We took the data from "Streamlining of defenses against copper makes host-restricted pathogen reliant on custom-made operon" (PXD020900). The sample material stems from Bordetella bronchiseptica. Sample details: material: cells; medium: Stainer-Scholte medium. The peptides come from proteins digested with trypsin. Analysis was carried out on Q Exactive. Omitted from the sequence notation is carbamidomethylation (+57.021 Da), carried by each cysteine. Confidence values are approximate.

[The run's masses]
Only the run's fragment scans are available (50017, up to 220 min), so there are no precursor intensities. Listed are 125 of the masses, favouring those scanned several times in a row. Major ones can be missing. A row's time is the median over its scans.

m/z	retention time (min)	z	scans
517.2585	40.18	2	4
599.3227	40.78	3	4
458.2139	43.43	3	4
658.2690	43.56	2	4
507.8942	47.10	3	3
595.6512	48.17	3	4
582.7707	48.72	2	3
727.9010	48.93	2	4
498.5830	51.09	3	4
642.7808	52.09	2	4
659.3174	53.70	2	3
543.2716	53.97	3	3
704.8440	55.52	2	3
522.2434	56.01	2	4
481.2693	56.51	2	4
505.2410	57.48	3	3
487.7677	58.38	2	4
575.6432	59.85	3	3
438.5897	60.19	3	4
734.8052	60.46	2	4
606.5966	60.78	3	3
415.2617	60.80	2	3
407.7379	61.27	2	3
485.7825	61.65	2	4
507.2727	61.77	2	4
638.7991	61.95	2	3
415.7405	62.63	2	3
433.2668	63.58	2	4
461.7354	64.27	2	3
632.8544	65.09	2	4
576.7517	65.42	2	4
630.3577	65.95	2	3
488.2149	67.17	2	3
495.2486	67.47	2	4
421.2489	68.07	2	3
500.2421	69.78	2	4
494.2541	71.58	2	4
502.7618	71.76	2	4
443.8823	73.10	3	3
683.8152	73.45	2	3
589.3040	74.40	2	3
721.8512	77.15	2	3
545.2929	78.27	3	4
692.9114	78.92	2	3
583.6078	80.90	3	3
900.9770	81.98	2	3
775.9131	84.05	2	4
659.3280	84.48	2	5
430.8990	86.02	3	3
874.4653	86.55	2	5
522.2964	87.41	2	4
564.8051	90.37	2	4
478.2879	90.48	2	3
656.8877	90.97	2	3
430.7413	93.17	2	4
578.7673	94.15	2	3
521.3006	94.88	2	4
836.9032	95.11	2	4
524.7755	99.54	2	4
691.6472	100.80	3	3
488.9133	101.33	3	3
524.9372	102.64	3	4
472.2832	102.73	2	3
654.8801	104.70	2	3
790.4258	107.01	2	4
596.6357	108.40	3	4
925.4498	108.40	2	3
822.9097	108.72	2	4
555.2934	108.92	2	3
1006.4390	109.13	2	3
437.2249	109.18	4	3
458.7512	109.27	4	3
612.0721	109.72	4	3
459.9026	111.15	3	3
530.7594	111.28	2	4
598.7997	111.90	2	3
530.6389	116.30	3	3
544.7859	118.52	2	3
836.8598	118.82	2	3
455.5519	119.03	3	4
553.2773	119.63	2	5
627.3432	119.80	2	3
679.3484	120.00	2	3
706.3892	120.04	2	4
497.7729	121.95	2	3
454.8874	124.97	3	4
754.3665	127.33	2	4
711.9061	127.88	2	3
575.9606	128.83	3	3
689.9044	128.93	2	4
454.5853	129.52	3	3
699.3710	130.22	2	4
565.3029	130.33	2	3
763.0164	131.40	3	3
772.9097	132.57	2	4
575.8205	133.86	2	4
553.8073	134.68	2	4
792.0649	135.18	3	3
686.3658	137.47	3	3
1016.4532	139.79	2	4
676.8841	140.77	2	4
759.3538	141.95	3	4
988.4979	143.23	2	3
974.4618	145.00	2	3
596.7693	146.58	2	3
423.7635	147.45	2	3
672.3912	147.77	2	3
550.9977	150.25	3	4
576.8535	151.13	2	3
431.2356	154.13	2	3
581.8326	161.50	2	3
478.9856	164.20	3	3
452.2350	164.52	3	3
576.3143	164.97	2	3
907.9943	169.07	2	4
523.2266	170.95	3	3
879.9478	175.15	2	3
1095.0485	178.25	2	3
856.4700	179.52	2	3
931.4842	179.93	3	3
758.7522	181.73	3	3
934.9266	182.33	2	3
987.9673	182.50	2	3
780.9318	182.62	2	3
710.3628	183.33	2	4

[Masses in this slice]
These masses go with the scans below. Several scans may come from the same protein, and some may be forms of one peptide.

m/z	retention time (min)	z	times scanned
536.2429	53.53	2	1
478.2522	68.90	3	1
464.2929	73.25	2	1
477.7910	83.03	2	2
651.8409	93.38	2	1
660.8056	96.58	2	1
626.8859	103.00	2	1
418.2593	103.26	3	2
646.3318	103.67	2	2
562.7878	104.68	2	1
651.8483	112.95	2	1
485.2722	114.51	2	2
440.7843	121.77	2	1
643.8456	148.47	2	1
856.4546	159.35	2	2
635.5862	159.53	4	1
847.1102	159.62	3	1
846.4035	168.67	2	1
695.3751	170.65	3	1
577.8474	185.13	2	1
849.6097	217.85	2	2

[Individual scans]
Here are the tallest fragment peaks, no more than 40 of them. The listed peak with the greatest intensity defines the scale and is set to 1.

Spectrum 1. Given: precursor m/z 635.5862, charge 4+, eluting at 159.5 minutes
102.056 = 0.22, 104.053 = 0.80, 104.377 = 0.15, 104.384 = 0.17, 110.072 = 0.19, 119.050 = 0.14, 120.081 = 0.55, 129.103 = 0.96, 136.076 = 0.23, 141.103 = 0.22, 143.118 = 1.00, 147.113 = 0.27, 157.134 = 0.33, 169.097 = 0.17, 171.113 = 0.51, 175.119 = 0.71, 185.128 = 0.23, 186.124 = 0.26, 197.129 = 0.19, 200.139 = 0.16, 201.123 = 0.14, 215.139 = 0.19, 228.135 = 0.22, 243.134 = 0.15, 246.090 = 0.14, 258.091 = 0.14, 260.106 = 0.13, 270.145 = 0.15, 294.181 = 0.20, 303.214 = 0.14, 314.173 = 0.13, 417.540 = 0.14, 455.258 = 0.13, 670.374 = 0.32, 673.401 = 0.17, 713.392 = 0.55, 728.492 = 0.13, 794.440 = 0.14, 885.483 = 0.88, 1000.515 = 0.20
Leading candidate: GLGSMVALELNDPATGKPDAEAVKR
Conf.: fairly confident
From: 4-aminobutyrate transaminase (gabT_1, A0ABR4RCY6)
What each peak is:
102.056,immonium E
104.053,immonium M
141.103,int. PA-CO
143.118,a2+
157.134,int. AL-CO
169.097,int. PA
171.113,b2+
175.119,y1+
185.128,int. AL
186.124,int. GK
200.139,a3+
215.139,int. LE-CO
228.135,b3+
243.134,int. LE
270.145,int. PAT
303.214,y2+
314.173,int. ALE
670.374,y13++
673.401,y6+
885.483,y8+

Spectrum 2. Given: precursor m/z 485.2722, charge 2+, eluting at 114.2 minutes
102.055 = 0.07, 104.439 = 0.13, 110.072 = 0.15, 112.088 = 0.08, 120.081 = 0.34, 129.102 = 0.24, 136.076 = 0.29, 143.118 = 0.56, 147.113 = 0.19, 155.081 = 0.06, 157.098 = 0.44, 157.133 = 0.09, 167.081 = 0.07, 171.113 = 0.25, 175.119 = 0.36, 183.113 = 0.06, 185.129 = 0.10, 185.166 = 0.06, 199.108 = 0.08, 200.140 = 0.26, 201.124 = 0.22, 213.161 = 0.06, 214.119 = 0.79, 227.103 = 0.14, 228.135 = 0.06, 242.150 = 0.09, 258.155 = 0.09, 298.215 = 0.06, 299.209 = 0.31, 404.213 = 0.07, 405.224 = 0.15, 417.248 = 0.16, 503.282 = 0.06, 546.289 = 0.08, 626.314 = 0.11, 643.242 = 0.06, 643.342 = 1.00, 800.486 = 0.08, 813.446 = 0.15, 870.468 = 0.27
Leading candidate: VGGLPELER
Conf.: confident
From: RNB-like protein (L490_4218, A0ABR4RIZ3)
What each peak is:
102.055,immonium E
112.088,immonium R-NH3
129.102,a2+
157.098,b2+
175.119,y1+
199.108,int. PE-CO
214.119,b3+
227.103,int. PE
228.135,int. GGL
417.248,y3+
546.289,y4+
626.314,y5-NH3+
643.342,y5+
813.446,y7+
870.468,y8+
Looks chimeric with: AVAILVAADK, 2+, precursor 485.80. Ions: y1+ 147.113, b2+ 171.113, b3+ 242.150, y4+ 404.213, y5+ 503.282, y8+ 800.486

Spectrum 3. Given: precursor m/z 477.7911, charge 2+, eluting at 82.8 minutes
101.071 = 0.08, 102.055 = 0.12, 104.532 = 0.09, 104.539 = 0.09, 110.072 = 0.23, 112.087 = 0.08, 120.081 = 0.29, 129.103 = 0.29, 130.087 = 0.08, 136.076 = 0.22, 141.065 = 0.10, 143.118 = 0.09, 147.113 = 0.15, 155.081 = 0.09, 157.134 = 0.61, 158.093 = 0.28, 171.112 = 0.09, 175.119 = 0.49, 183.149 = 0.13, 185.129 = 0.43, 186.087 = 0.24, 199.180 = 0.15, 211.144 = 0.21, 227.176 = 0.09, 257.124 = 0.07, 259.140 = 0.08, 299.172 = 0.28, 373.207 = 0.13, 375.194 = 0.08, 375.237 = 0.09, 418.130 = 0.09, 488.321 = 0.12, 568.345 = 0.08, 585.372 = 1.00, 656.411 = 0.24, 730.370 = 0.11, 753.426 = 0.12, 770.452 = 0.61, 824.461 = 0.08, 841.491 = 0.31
Leading candidate: LANAPLVTR
Conf.: confident
From: RNB-like protein (L490_4218, A0ABR4RIZ3)
What each peak is:
112.087,immonium R-NH3
157.134,a2+
158.093,y1-NH3+
175.119,y1+
183.149,int. PL-CO
185.129,b2+
186.087,int. AN
211.144,int. PL
257.124,int. ANA
259.140,y2-NH3+
299.172,b3+
375.237,y3+
488.321,y4+
568.345,y5-NH3+
585.372,y5+
656.411,y6+
753.426,y7-NH3+
770.452,y7+
824.461,y8-NH3+
841.491,y8+

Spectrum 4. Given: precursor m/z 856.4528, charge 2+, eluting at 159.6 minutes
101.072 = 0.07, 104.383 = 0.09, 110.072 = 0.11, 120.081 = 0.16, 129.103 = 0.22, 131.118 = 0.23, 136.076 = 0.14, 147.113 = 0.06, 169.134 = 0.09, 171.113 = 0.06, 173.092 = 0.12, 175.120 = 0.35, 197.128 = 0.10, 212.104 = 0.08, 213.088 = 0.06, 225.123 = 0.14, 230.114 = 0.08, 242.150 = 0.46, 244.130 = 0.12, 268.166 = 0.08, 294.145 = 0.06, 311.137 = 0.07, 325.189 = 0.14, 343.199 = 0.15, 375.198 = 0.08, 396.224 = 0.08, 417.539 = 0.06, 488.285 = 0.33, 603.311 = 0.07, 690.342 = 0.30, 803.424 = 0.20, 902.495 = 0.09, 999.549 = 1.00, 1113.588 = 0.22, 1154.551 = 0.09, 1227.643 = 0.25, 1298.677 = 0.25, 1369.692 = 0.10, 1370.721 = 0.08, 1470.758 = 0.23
Leading candidate: LQTAANNPVLSDLAER
Conf.: confident
From: FCD domain protein (L490_1287, A0ABR4R8I8)
What each peak is:
101.072,immonium Q
169.134,int. PV-CO
173.092,int. TA
175.120,y1+
197.128,int. PV
212.104,int. NP
225.123,b2-NH3+
230.114,int. QT
242.150,b2+
244.130,int. TAA
325.189,b3-H2O+
343.199,b3+
375.198,y3+
396.224,b4-H2O+
488.285,y4+
603.311,y5+
690.342,y6+
803.424,y7+
902.495,y8+
999.549,y9+
1113.588,y10+
1227.643,y11+
1298.677,y12+
1369.692,y13+
1470.758,y14+

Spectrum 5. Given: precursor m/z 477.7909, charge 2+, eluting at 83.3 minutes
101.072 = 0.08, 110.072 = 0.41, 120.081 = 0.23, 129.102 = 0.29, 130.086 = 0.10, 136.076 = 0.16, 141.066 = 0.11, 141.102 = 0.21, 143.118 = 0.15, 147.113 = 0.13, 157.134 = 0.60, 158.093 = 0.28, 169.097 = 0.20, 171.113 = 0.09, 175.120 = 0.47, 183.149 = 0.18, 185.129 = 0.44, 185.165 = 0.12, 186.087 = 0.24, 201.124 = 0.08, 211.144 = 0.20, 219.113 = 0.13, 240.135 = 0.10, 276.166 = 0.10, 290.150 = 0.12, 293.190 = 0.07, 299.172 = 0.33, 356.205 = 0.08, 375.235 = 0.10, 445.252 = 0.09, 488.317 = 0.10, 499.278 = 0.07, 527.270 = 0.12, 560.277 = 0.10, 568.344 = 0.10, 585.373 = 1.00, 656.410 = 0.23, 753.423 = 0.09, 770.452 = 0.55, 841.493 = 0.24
Same precursor as scan 3. Shared peaks include that scan's b3+, y1+, y3+, y4+, y5+, y6+, y7+ and y8+.
Leading candidate: LANAPLVTR
Conf.: confident
From: RNB-like protein (L490_4218, A0ABR4RIZ3)
What each peak is:
141.102,int. AP-CO
157.134,a2+
158.093,y1-NH3+
169.097,int. AP
175.120,y1+
183.149,int. PL-CO
185.129,b2+
186.087,int. AN
201.124,int. VT
211.144,int. PL
276.166,y2+
293.190,y5++
299.172,b3+
375.235,y3+
488.317,y4+
568.344,y5-NH3+
585.373,y5+
656.410,y6+
753.423,y7-NH3+
770.452,y7+
841.493,y8+

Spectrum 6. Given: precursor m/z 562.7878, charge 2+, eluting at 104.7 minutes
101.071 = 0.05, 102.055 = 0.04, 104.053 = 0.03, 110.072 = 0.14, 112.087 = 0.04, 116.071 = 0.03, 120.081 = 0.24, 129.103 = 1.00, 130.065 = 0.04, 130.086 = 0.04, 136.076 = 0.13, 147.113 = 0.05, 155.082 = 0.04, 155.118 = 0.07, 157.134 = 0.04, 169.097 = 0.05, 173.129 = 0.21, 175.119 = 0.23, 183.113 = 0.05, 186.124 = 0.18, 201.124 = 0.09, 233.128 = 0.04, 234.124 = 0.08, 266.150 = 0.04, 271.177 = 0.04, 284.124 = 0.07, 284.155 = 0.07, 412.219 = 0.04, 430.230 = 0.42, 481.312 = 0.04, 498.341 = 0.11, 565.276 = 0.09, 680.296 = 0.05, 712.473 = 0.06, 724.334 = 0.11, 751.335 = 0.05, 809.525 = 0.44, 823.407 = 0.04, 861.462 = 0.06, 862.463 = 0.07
Leading candidate: LSTVYMPGEK
Conf.: confident
From: RNB-like protein (L490_4218, A0ABR4RIZ3)
What each peak is:
102.055,immonium E
104.053,immonium M
129.103,y1-H2O+
130.086,y1-NH3+
136.076,immonium Y
147.113,y1+
173.129,a2+
183.113,b2-H2O+
201.124,b2+
284.124,int. PGE
412.219,y4-H2O+
430.230,y4+
724.334,y6+
823.407,y7+

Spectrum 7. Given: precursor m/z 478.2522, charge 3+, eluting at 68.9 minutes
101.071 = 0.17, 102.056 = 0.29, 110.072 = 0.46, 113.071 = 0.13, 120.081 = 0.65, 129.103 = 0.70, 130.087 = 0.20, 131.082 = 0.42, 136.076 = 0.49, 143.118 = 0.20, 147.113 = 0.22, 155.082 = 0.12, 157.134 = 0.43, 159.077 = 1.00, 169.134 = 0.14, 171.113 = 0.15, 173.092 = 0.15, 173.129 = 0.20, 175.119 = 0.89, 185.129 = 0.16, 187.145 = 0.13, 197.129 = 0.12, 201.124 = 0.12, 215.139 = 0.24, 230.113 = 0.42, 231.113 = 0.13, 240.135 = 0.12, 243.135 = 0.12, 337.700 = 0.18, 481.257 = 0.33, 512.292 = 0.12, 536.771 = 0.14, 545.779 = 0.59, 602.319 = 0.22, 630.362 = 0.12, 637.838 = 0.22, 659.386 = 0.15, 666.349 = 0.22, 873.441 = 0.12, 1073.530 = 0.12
Leading candidate: TGAIEASETRLER
Conf.: confident
From: RNB-like protein (L490_4218, A0ABR4RIZ3)
What each peak is:
102.056,immonium E
131.082,a2+
157.134,int. AI-CO
159.077,b2+
175.119,y1+
185.129,int. AI
215.139,int. IE-CO
230.113,b3+
243.135,int. IE
337.700,y5++
481.257,y8++
536.771,y9-H2O++
545.779,y9++
602.319,y10++
637.838,y11++
666.349,y12++
873.441,y7-NH3+
1073.530,y9-NH3+

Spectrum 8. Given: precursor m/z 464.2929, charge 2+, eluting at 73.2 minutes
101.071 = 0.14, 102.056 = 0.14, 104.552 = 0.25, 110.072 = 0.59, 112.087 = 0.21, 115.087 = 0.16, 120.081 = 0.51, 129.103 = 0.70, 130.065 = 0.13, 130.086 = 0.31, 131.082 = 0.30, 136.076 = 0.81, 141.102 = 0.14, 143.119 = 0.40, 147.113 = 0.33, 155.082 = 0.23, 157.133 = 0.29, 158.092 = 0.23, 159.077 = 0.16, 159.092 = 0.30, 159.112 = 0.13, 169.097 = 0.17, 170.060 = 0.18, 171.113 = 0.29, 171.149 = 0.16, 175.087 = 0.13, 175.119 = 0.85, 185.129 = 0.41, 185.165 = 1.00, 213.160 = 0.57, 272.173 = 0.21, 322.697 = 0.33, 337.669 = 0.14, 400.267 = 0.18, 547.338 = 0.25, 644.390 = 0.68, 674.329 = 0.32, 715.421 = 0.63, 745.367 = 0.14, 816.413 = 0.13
Leading candidate: LVAPFKPR
Conf.: confident
From: RNB-like protein (L490_4218, A0ABR4RIZ3)
What each peak is:
112.087,immonium R-NH3
120.081,immonium F
141.102,int. AP-CO
143.119,int. VA-CO
158.092,y1-NH3+
169.097,int. AP
171.113,int. VA
175.119,y1+
185.165,a2+
213.160,b2+
272.173,y2+
322.697,y5++
400.267,y3+
547.338,y4+
644.390,y5+
715.421,y6+

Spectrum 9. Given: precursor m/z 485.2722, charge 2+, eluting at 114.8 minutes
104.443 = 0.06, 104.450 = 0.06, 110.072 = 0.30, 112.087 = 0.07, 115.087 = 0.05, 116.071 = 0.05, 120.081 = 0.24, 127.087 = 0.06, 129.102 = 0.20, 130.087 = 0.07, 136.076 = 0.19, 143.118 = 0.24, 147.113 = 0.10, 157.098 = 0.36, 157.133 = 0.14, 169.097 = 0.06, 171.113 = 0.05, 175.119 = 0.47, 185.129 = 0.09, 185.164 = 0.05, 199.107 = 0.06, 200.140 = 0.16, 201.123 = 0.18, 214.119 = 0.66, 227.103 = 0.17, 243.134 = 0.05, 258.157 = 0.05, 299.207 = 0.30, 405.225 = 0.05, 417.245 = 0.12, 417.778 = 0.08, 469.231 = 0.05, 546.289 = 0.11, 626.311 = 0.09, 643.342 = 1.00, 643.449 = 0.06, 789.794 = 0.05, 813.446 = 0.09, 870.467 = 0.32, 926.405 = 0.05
The same precursor as scan 2. The peaks in common include scan 2's b2+, b3+, y1+, y3+, y4+, y5+, y7+ and y8+.
Leading candidate: VGGLPELER
Conf.: confident
From: RNB-like protein (L490_4218, A0ABR4RIZ3)
What each peak is:
112.087,immonium R-NH3
129.102,a2+
143.118,int. GL-CO
157.098,b2+
171.113,int. GL
175.119,y1+
199.107,int. PE-CO
214.119,b3+
227.103,int. PE
243.134,int. EL
417.245,y3+
469.231,int. PELE
546.289,y4+
626.311,y5-NH3+
643.342,y5+
813.446,y7+
870.467,y8+

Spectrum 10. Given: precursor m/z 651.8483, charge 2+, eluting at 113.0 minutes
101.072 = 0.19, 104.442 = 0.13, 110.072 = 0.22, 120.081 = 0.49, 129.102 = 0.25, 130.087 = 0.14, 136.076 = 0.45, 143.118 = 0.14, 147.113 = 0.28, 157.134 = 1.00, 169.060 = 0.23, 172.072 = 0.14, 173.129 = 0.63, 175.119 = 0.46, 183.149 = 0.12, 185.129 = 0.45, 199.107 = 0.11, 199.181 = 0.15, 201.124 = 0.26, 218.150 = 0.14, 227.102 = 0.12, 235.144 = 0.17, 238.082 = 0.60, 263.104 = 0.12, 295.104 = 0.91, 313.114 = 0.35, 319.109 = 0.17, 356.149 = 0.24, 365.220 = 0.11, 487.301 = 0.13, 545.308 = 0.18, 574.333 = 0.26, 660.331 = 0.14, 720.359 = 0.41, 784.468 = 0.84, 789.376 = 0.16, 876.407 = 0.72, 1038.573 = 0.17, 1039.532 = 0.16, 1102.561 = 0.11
Leading candidate: SLGGGM(+15.99)PISGVVGR
Conf.: fairly confident
From: 4-aminobutyrate transaminase (gabT_1, A0ABR4RCY6)
What each peak is:
172.072,int. GGG
173.129,a2+
175.119,y1+
201.124,b2+
319.109,int. GGGM(+15.99)
487.301,y5+
574.333,y6+
784.468,y8+
1038.573,y12-CH4SO+
1102.561,y12+

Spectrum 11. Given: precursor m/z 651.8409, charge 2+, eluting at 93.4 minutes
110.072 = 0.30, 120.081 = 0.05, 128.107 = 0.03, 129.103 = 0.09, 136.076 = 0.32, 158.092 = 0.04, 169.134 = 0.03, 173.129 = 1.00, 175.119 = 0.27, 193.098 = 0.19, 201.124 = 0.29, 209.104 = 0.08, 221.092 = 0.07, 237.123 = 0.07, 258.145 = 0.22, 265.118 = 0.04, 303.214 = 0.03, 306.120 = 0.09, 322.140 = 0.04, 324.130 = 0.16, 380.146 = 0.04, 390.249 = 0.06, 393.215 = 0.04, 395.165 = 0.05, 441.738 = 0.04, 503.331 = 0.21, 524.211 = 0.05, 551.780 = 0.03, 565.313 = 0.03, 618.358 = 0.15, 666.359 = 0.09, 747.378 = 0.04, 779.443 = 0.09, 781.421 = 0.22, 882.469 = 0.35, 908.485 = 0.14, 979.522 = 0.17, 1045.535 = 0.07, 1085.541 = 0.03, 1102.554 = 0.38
Same precursor as scan 10, but 20 min earlier. The peaks in common include scan 10's b2+, y1+ and y12+.
Leading candidate: SLGGGM(+15.99)PISGVVGR
Conf.: tentative
From: 4-aminobutyrate transaminase (gabT_1, A0ABR4RCY6), if the peptide is right
What each peak is:
158.092,y1-NH3+
173.129,a2+
175.119,y1+
201.124,b2+
258.145,b3+
551.780,y12++
1045.535,y11+
1085.541,y12-NH3+
1102.554,y12+
Looks chimeric with: GEHAEITSFVGR, 2+, precursor 651.83. Ions: b3+ 324.130, b4+ 395.165, b5+ 524.211, y6+ 666.359, y8+ 908.485, y9+ 979.522

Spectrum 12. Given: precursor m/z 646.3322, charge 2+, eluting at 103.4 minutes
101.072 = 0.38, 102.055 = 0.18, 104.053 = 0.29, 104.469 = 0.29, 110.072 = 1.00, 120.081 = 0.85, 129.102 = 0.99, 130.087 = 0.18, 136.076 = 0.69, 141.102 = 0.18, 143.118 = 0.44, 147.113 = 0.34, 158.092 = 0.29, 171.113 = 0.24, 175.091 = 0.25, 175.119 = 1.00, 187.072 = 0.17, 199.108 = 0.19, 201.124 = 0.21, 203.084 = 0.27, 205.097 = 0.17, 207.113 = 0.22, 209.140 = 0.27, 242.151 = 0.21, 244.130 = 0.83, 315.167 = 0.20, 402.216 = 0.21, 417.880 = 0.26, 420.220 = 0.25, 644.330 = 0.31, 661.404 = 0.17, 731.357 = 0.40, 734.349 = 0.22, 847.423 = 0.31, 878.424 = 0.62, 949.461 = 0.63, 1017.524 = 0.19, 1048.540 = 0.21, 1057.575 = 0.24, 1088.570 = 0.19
Leading candidate: SGVVAFSGAFHGR
Conf.: confident
From: 4-aminobutyrate transaminase (gabT_1, A0ABR4RCY6)
What each peak is:
110.072,immonium H
120.081,immonium F
143.118,int. VA-CO
158.092,y1-NH3+
171.113,int. VA
175.119,y1+
244.130,b3+
644.330,y6+
731.357,y7+
878.424,y8+
949.461,y9+
1048.540,y10+

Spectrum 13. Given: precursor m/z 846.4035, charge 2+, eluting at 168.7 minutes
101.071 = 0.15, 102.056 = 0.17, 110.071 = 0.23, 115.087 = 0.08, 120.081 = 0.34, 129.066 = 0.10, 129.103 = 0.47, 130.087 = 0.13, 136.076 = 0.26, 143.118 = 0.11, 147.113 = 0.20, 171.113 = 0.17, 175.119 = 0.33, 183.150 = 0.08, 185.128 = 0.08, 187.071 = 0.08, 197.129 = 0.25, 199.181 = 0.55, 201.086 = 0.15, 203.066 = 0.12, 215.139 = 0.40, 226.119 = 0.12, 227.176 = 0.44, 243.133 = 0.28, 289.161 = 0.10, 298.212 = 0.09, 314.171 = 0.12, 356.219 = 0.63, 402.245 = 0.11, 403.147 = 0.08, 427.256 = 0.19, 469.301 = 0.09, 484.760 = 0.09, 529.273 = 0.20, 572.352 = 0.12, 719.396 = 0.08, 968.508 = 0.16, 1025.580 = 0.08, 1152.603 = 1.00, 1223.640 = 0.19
Leading candidate: SDAEEAEQLM(+15.99)GILNR
Conf.: fairly confident
From: FCD domain protein (L490_1287, A0ABR4R8I8)
What each peak is:
101.071,immonium Q
102.056,immonium E
175.119,y1+
203.066,b2+
289.161,y2+
402.245,y3+
403.147,b4+
572.352,y5+
1025.580,y9-CH4SO+

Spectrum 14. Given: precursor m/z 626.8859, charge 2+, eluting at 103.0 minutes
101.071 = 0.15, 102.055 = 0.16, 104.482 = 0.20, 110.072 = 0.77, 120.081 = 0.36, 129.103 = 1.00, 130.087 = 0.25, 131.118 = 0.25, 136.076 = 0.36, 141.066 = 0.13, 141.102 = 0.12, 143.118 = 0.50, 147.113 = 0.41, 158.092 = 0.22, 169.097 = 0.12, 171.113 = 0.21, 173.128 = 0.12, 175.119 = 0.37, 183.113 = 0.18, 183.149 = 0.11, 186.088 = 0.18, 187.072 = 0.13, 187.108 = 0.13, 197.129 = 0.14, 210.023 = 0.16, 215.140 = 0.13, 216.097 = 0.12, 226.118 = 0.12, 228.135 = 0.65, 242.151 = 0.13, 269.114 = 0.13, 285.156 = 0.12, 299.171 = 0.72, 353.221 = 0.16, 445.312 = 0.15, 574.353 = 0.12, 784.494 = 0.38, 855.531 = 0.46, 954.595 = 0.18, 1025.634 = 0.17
Leading candidate: INAVAPIEGLKK
Conf.: confident
From: 4-aminobutyrate transaminase (gabT_1, A0ABR4RCY6)
What each peak is:
102.055,immonium E
129.103,y1-H2O+
130.087,y1-NH3+
147.113,y1+
228.135,b2+
242.151,int. AVA
285.156,int. NAV
299.171,b3+
445.312,y4+
574.353,y5+
784.494,y7+
855.531,y8+
954.595,y9+
1025.634,y10+

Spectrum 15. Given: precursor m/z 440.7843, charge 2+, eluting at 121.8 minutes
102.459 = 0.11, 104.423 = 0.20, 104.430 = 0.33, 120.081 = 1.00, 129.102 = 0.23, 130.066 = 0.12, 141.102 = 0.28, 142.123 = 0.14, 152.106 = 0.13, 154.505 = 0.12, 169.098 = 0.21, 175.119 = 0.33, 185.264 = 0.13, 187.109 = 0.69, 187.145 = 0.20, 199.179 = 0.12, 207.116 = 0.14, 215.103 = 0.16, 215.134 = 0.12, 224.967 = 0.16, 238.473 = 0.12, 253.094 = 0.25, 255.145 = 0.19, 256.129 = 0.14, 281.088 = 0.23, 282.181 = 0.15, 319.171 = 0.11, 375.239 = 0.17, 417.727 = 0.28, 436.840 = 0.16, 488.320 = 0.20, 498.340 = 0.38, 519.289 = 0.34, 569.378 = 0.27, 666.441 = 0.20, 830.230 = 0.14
Leading candidate: LTPALLPR
Conf.: confident
From: Type I secretion system ATPase (L490_0944, A0ABR4RGQ4)
What each peak is:
175.119,y1+
187.145,a2+
255.145,y2-NH3+
282.181,int. PAL
375.239,y7-H2O++
498.340,y4+
569.378,y5+
666.441,y6+

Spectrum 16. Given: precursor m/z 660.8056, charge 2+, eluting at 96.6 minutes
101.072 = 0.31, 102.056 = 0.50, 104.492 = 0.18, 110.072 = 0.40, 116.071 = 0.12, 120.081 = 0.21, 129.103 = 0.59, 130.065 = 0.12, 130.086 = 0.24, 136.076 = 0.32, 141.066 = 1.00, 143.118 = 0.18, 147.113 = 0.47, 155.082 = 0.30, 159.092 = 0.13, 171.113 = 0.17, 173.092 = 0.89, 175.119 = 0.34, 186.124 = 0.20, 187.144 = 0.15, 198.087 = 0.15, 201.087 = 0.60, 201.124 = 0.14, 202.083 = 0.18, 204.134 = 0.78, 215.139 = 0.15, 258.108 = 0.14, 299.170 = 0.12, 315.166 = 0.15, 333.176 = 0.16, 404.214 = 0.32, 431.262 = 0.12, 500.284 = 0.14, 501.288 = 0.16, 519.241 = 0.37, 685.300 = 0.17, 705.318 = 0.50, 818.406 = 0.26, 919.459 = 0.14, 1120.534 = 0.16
Leading candidate: AENSTLWDAEGK
Conf.: confident
From: 4-aminobutyrate transaminase (gabT_1, A0ABR4RCY6)
What each peak is:
102.056,immonium E
129.103,y1-H2O+
130.086,y1-NH3+
147.113,y1+
159.092,immonium W
173.092,a2+
186.124,y2-H2O+
187.144,int. TL-CO
201.087,b2+
202.083,int. NS
204.134,y2+
215.139,int. TL
258.108,int. AEG
315.166,y3-H2O+
333.176,y3+
404.214,y4+
519.241,y5+
705.318,y6+
818.406,y7+
919.459,y8+
1120.534,y10+

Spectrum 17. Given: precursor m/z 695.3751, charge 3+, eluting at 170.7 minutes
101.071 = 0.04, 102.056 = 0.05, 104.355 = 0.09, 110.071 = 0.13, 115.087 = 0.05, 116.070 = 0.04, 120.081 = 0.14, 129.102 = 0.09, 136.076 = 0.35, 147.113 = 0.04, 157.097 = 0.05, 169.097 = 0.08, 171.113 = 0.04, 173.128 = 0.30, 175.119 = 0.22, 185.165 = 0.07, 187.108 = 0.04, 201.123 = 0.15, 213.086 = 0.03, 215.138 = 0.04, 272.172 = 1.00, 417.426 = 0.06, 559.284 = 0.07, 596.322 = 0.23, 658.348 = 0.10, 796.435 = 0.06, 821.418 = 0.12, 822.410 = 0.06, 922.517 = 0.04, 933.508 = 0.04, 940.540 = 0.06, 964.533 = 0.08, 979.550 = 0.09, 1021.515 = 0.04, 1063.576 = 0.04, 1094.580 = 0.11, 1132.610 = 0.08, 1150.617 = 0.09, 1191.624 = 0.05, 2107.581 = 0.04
Leading candidate: SLDAGRPVPAVSLYVTADPR
Conf.: confident
From: RNB-like protein (L490_4218, A0ABR4RIZ3)
What each peak is:
136.076,immonium Y
169.097,int. PA
171.113,int. AV
173.128,a2+
175.119,y1+
187.108,int. VS
201.123,b2+
213.086,int. DP
272.172,y2+
559.284,y5+
596.322,y11++
658.348,y6+
796.435,b8+
821.418,y7+
933.508,y18-H2O++
964.533,b10+
1021.515,y9+
1063.576,b11+
1132.610,b12-H2O+
1150.617,b12+
1191.624,y11+

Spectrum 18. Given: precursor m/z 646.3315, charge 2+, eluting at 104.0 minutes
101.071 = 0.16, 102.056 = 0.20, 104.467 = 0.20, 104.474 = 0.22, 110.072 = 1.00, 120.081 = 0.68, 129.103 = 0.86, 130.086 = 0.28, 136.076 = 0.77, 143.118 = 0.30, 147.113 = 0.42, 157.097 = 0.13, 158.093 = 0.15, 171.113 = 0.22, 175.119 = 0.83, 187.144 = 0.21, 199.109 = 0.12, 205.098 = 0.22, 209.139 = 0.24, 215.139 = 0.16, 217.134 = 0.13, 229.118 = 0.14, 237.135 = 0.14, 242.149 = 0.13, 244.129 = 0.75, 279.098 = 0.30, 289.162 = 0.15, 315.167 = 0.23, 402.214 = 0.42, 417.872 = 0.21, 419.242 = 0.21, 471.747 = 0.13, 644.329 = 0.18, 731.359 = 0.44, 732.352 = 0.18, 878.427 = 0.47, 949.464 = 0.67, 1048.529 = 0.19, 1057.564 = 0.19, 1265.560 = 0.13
The same precursor as scan 12. The peaks in common include scan 12's b3+, y1+, y6+, y7+, y8+, y9+ and y10+.
Leading candidate: SGVVAFSGAFHGR
Conf.: confident
From: 4-aminobutyrate transaminase (gabT_1, A0ABR4RCY6)
What each peak is:
110.072,immonium H
120.081,immonium F
129.103,int. GV-CO
143.118,int. VA-CO
157.097,int. GV
158.093,y1-NH3+
171.113,int. VA
175.119,y1+
244.129,b3+
644.329,y6+
731.359,y7+
878.427,y8+
949.464,y9+
1048.529,y10+

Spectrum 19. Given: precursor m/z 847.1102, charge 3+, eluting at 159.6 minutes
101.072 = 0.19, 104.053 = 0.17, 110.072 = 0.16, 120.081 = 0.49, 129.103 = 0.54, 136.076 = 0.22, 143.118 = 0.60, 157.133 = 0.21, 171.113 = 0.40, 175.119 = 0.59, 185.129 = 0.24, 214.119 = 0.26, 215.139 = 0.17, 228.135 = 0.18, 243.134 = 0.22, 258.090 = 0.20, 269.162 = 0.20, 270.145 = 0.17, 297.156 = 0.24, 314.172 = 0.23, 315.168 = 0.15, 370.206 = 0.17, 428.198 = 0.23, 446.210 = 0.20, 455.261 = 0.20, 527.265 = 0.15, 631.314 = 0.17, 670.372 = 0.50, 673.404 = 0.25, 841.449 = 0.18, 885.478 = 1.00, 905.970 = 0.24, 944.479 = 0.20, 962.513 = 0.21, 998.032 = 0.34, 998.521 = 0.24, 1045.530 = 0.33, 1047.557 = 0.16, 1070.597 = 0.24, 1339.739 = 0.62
Same neutral mass as scan 1, in a different charge state and at about the same time. Recurring here: scan 1's b2+, b3+, y1+, y6+, y8+ and y13++.
Leading candidate: GLGSMVALELNDPATGKPDAEAVKR
Conf.: confident
From: 4-aminobutyrate transaminase (gabT_1, A0ABR4RCY6)
What each peak is:
104.053,immonium M
143.118,a2+
157.133,int. AL-CO
171.113,b2+
175.119,y1+
185.129,int. AL
215.139,int. LE-CO
228.135,b3+
243.134,int. LE
270.145,int. PAT
297.156,b4-H2O+
314.172,int. ALE
315.168,b4+
428.198,b5-H2O+
446.210,b5+
455.261,int. PATGK
527.265,b6-H2O+
670.372,y13++
673.404,y6+
841.449,y16++
885.478,y8+
905.970,y17++
962.513,y18++
998.032,y19++
1047.557,y20++
1070.597,y10+
1339.739,y13+

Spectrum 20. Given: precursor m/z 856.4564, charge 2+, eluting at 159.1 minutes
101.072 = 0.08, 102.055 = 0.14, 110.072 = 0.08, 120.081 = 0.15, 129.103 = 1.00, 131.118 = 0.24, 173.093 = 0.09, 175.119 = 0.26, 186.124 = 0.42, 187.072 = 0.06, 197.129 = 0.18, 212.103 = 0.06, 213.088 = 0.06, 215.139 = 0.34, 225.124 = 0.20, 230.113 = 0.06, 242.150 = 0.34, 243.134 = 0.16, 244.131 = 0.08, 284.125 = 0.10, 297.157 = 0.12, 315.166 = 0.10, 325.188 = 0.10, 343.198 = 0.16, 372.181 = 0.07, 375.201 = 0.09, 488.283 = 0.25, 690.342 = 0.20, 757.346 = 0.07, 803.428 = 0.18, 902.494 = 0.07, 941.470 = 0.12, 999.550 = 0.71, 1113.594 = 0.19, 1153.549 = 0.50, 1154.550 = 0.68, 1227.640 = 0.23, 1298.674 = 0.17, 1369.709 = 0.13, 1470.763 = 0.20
The same precursor as scan 4. The peaks in common include that scan's y7+, y8+, y9+, y10+, y11+, y12+, y13+ and y14+.
Leading candidate: LQTAANNPVLSDLAER
Conf.: confident
From: FCD domain protein (L490_1287, A0ABR4R8I8)
What each peak is:
101.072,immonium Q
102.055,immonium E
173.093,int. TA
175.119,y1+
197.129,int. PV
212.103,int. NP
225.124,b2-NH3+
230.113,int. QT
242.150,b2+
244.131,int. TAA
325.188,b3-H2O+
343.198,b3+
375.201,y3+
488.283,y4+
690.342,y6+
803.428,y7+
902.494,y8+
999.550,y9+
1113.594,y10+
1227.640,y11+
1298.674,y12+
1369.709,y13+
1470.763,y14+

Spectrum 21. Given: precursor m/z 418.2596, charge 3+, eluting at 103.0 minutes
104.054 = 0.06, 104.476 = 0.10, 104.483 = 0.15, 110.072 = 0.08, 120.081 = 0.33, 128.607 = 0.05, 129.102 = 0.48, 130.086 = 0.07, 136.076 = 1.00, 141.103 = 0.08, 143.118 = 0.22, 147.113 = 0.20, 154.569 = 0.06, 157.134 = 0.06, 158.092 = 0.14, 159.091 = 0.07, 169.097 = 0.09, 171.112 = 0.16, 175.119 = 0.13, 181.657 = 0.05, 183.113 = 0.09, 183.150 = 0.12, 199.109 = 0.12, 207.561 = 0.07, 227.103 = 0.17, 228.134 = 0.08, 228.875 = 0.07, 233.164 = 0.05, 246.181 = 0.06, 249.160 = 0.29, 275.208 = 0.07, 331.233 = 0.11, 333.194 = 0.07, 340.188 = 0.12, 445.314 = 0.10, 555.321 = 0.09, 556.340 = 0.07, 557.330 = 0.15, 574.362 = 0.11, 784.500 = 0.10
The same neutral mass as scan 14, in a different charge state and at about the same time. The peaks in common include that scan's b2+, y1+, y4+, y5+ and y7+.
Leading candidate: INAVAPIEGLKK
Conf.: confident
From: 4-aminobutyrate transaminase (gabT_1, A0ABR4RCY6)
What each peak is:
129.102,y1-H2O+
130.086,y1-NH3+
147.113,y1+
228.134,b2+
275.208,y2+
445.314,y4+
557.330,y5-NH3+
574.362,y5+
784.500,y7+

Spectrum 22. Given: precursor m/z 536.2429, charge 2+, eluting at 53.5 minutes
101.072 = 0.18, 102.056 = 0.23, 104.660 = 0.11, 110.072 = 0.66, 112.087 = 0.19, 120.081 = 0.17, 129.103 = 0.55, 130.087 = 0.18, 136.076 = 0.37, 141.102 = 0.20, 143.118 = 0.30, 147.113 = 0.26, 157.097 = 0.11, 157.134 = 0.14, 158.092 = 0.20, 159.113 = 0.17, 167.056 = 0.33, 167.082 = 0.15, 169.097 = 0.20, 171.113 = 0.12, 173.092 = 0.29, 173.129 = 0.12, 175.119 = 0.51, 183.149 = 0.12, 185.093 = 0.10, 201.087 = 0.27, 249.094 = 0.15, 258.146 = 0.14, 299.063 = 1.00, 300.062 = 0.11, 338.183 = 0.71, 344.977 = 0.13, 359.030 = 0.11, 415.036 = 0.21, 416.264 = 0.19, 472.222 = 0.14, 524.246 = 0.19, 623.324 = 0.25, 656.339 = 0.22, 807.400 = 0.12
Leading candidate: AETM(+15.99)VADYR
Conf.: confident
From: FCD domain protein (L490_1287, A0ABR4R8I8)
What each peak is:
102.056,immonium E
112.087,immonium R-NH3
136.076,immonium Y
158.092,y1-NH3+
173.092,a2+
175.119,y1+
201.087,b2+
338.183,y2+
524.246,y4+
807.400,y7-CH4SO+

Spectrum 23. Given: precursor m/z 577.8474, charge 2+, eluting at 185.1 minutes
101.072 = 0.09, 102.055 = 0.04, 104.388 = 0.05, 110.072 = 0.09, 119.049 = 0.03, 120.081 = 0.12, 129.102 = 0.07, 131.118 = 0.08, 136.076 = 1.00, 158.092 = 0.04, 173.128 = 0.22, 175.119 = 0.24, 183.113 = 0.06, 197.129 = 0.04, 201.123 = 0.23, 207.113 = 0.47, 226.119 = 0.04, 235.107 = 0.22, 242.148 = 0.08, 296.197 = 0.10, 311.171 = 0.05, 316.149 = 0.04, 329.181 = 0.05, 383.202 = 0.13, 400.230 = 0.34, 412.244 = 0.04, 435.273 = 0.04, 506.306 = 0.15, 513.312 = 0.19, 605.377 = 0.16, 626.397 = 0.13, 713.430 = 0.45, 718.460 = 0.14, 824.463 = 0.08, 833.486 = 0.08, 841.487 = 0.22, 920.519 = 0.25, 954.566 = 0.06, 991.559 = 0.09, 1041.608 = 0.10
Leading candidate: ISLQSILPGAR
Conf.: confident
From: FCD domain protein (L490_1287, A0ABR4R8I8)
What each peak is:
101.072,immonium Q
158.092,y1-NH3+
173.128,a2+
175.119,y1+
183.113,b2-H2O+
201.123,b2+
226.119,int. PGA
242.148,int. LQ
296.197,b3-H2O+
311.171,int. SLQ-H2O
329.181,int. SLQ
383.202,y4-NH3+
400.230,y4+
412.244,y8-H2O++
513.312,y5+
626.397,y6+
713.430,y7+
824.463,y8-NH3+
841.487,y8+
954.566,y9+
1041.608,y10+
Looks chimeric with: YASDLVAFIR, 2+, precursor 577.81. Ions: b2+ 235.107, y3+ 435.273, y4+ 506.306, y5+ 605.377, y6+ 718.460, y7+ 833.486, y8+ 920.519, y9+ 991.559

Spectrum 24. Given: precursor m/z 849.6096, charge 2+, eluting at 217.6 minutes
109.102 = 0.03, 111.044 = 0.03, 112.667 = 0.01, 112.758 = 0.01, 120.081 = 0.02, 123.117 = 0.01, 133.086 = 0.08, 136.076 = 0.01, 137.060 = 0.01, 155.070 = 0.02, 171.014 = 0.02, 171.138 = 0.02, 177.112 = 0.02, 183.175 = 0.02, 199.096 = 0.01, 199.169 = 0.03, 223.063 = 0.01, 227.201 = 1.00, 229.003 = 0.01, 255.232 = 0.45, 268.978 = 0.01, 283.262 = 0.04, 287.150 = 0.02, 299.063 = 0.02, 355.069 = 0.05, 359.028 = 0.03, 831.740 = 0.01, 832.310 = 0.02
Leading candidate: not identified

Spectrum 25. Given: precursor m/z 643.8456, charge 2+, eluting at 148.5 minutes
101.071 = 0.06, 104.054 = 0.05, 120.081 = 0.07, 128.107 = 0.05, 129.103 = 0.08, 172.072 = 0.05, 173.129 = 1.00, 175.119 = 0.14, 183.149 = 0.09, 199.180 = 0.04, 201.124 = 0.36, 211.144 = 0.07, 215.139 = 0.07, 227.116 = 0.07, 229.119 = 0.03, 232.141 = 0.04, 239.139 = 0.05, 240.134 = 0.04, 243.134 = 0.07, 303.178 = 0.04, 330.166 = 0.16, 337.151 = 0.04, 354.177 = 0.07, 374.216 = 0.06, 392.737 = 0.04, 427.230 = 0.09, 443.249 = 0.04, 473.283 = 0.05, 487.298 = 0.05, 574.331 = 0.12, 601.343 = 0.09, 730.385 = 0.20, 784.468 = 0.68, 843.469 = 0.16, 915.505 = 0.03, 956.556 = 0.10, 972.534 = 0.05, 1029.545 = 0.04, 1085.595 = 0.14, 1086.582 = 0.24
Compared with scan 10, this peptide measures about 16.01 Da lighter. Shared peaks include scan 10's b2+, y1+, y5+, y6+ and y8+.
Leading candidate: SLGGGMPISGVVGR
Conf.: confident
From: 4-aminobutyrate transaminase (gabT_1, A0ABR4RCY6)
What each peak is:
104.054,immonium M
172.072,int. GGG
173.129,a2+
175.119,y1+
183.149,int. PI-CO
201.124,b2+
211.144,int. PI
232.141,y2+
240.134,b3-H2O+
354.177,b5-H2O+
392.737,y8++
487.298,y5+
574.331,y6+
784.468,y8+
915.505,y9+
972.534,y10+
1029.545,y11+
1086.582,y12+
Looks chimeric with: TVELLEQVAQR, 2+, precursor 643.36. Ions: y2+ 303.178, b3+ 330.166, y3+ 374.216, b4+ 443.249, y4+ 473.283, y5+ 601.343, y6+ 730.385, y7+ 843.469, y8+ 956.556, y9+ 1085.595

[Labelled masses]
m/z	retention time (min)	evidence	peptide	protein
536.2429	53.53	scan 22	AETM(+15.99)VADYR	FCD domain protein (A0ABR4R8I8)
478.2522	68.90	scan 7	TGAIEASETRLER	RNB-like protein (A0ABR4RIZ3)
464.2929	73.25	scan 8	LVAPFKPR	RNB-like protein (A0ABR4RIZ3)
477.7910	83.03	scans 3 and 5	LANAPLVTR	RNB-like protein (A0ABR4RIZ3)
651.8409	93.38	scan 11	SLGGGM(+15.99)PISGVVGR (uncertain)	4-aminobutyrate transaminase (A0ABR4RCY6), if the peptide is right
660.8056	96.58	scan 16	AENSTLWDAEGK	4-aminobutyrate transaminase (A0ABR4RCY6)
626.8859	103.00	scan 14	INAVAPIEGLKK	4-aminobutyrate transaminase (A0ABR4RCY6)
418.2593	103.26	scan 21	INAVAPIEGLKK	4-aminobutyrate transaminase (A0ABR4RCY6)
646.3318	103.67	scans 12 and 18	SGVVAFSGAFHGR	4-aminobutyrate transaminase (A0ABR4RCY6)
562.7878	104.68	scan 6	LSTVYMPGEK	RNB-like protein (A0ABR4RIZ3)
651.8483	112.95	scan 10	SLGGGM(+15.99)PISGVVGR	4-aminobutyrate transaminase (A0ABR4RCY6)
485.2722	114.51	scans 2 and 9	VGGLPELER	RNB-like protein (A0ABR4RIZ3)
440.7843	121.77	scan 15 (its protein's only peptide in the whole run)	LTPALLPR	Type I secretion system ATPase (A0ABR4RGQ4) (rests on one peptide)
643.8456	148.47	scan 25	SLGGGMPISGVVGR	4-aminobutyrate transaminase (A0ABR4RCY6)
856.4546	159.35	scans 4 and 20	LQTAANNPVLSDLAER	FCD domain protein (A0ABR4R8I8)
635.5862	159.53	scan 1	GLGSMVALELNDPATGKPDAEAVKR	4-aminobutyrate transaminase (A0ABR4RCY6)
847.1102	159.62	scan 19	GLGSMVALELNDPATGKPDAEAVKR	4-aminobutyrate transaminase (A0ABR4RCY6)
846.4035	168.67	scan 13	SDAEEAEQLM(+15.99)GILNR	FCD domain protein (A0ABR4R8I8)
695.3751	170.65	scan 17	SLDAGRPVPAVSLYVTADPR	RNB-like protein (A0ABR4RIZ3)
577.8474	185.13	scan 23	ISLQSILPGAR	FCD domain protein (A0ABR4R8I8)
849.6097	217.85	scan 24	unlabelled	-

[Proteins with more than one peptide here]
- Scans 1, 10, 12, 14, 16, 18, 19, 21 and 25: 5 peptides of 4-aminobutyrate transaminase (gabT_1, A0ABR4RCY6). These scans cover residues 29-40, 92-103, 128-140, 268-281 and 349-373 of its 421 residues. Scan 11 may belong here too.
- Scans 2, 3, 5, 6, 7, 8, 9 and 17: 6 peptides of RNB-like protein (L490_4218, A0ABR4RIZ3). These scans cover residues 295-304, 317-349, 522-529 and 583-600 of its 627 residues.
- Scans 4, 13, 20, 22 and 23: 4 peptides of FCD domain protein (L490_1287, A0ABR4R8I8). These scans cover residues 22-32, 141-156, 175-183 and 192-206 of its 220 residues.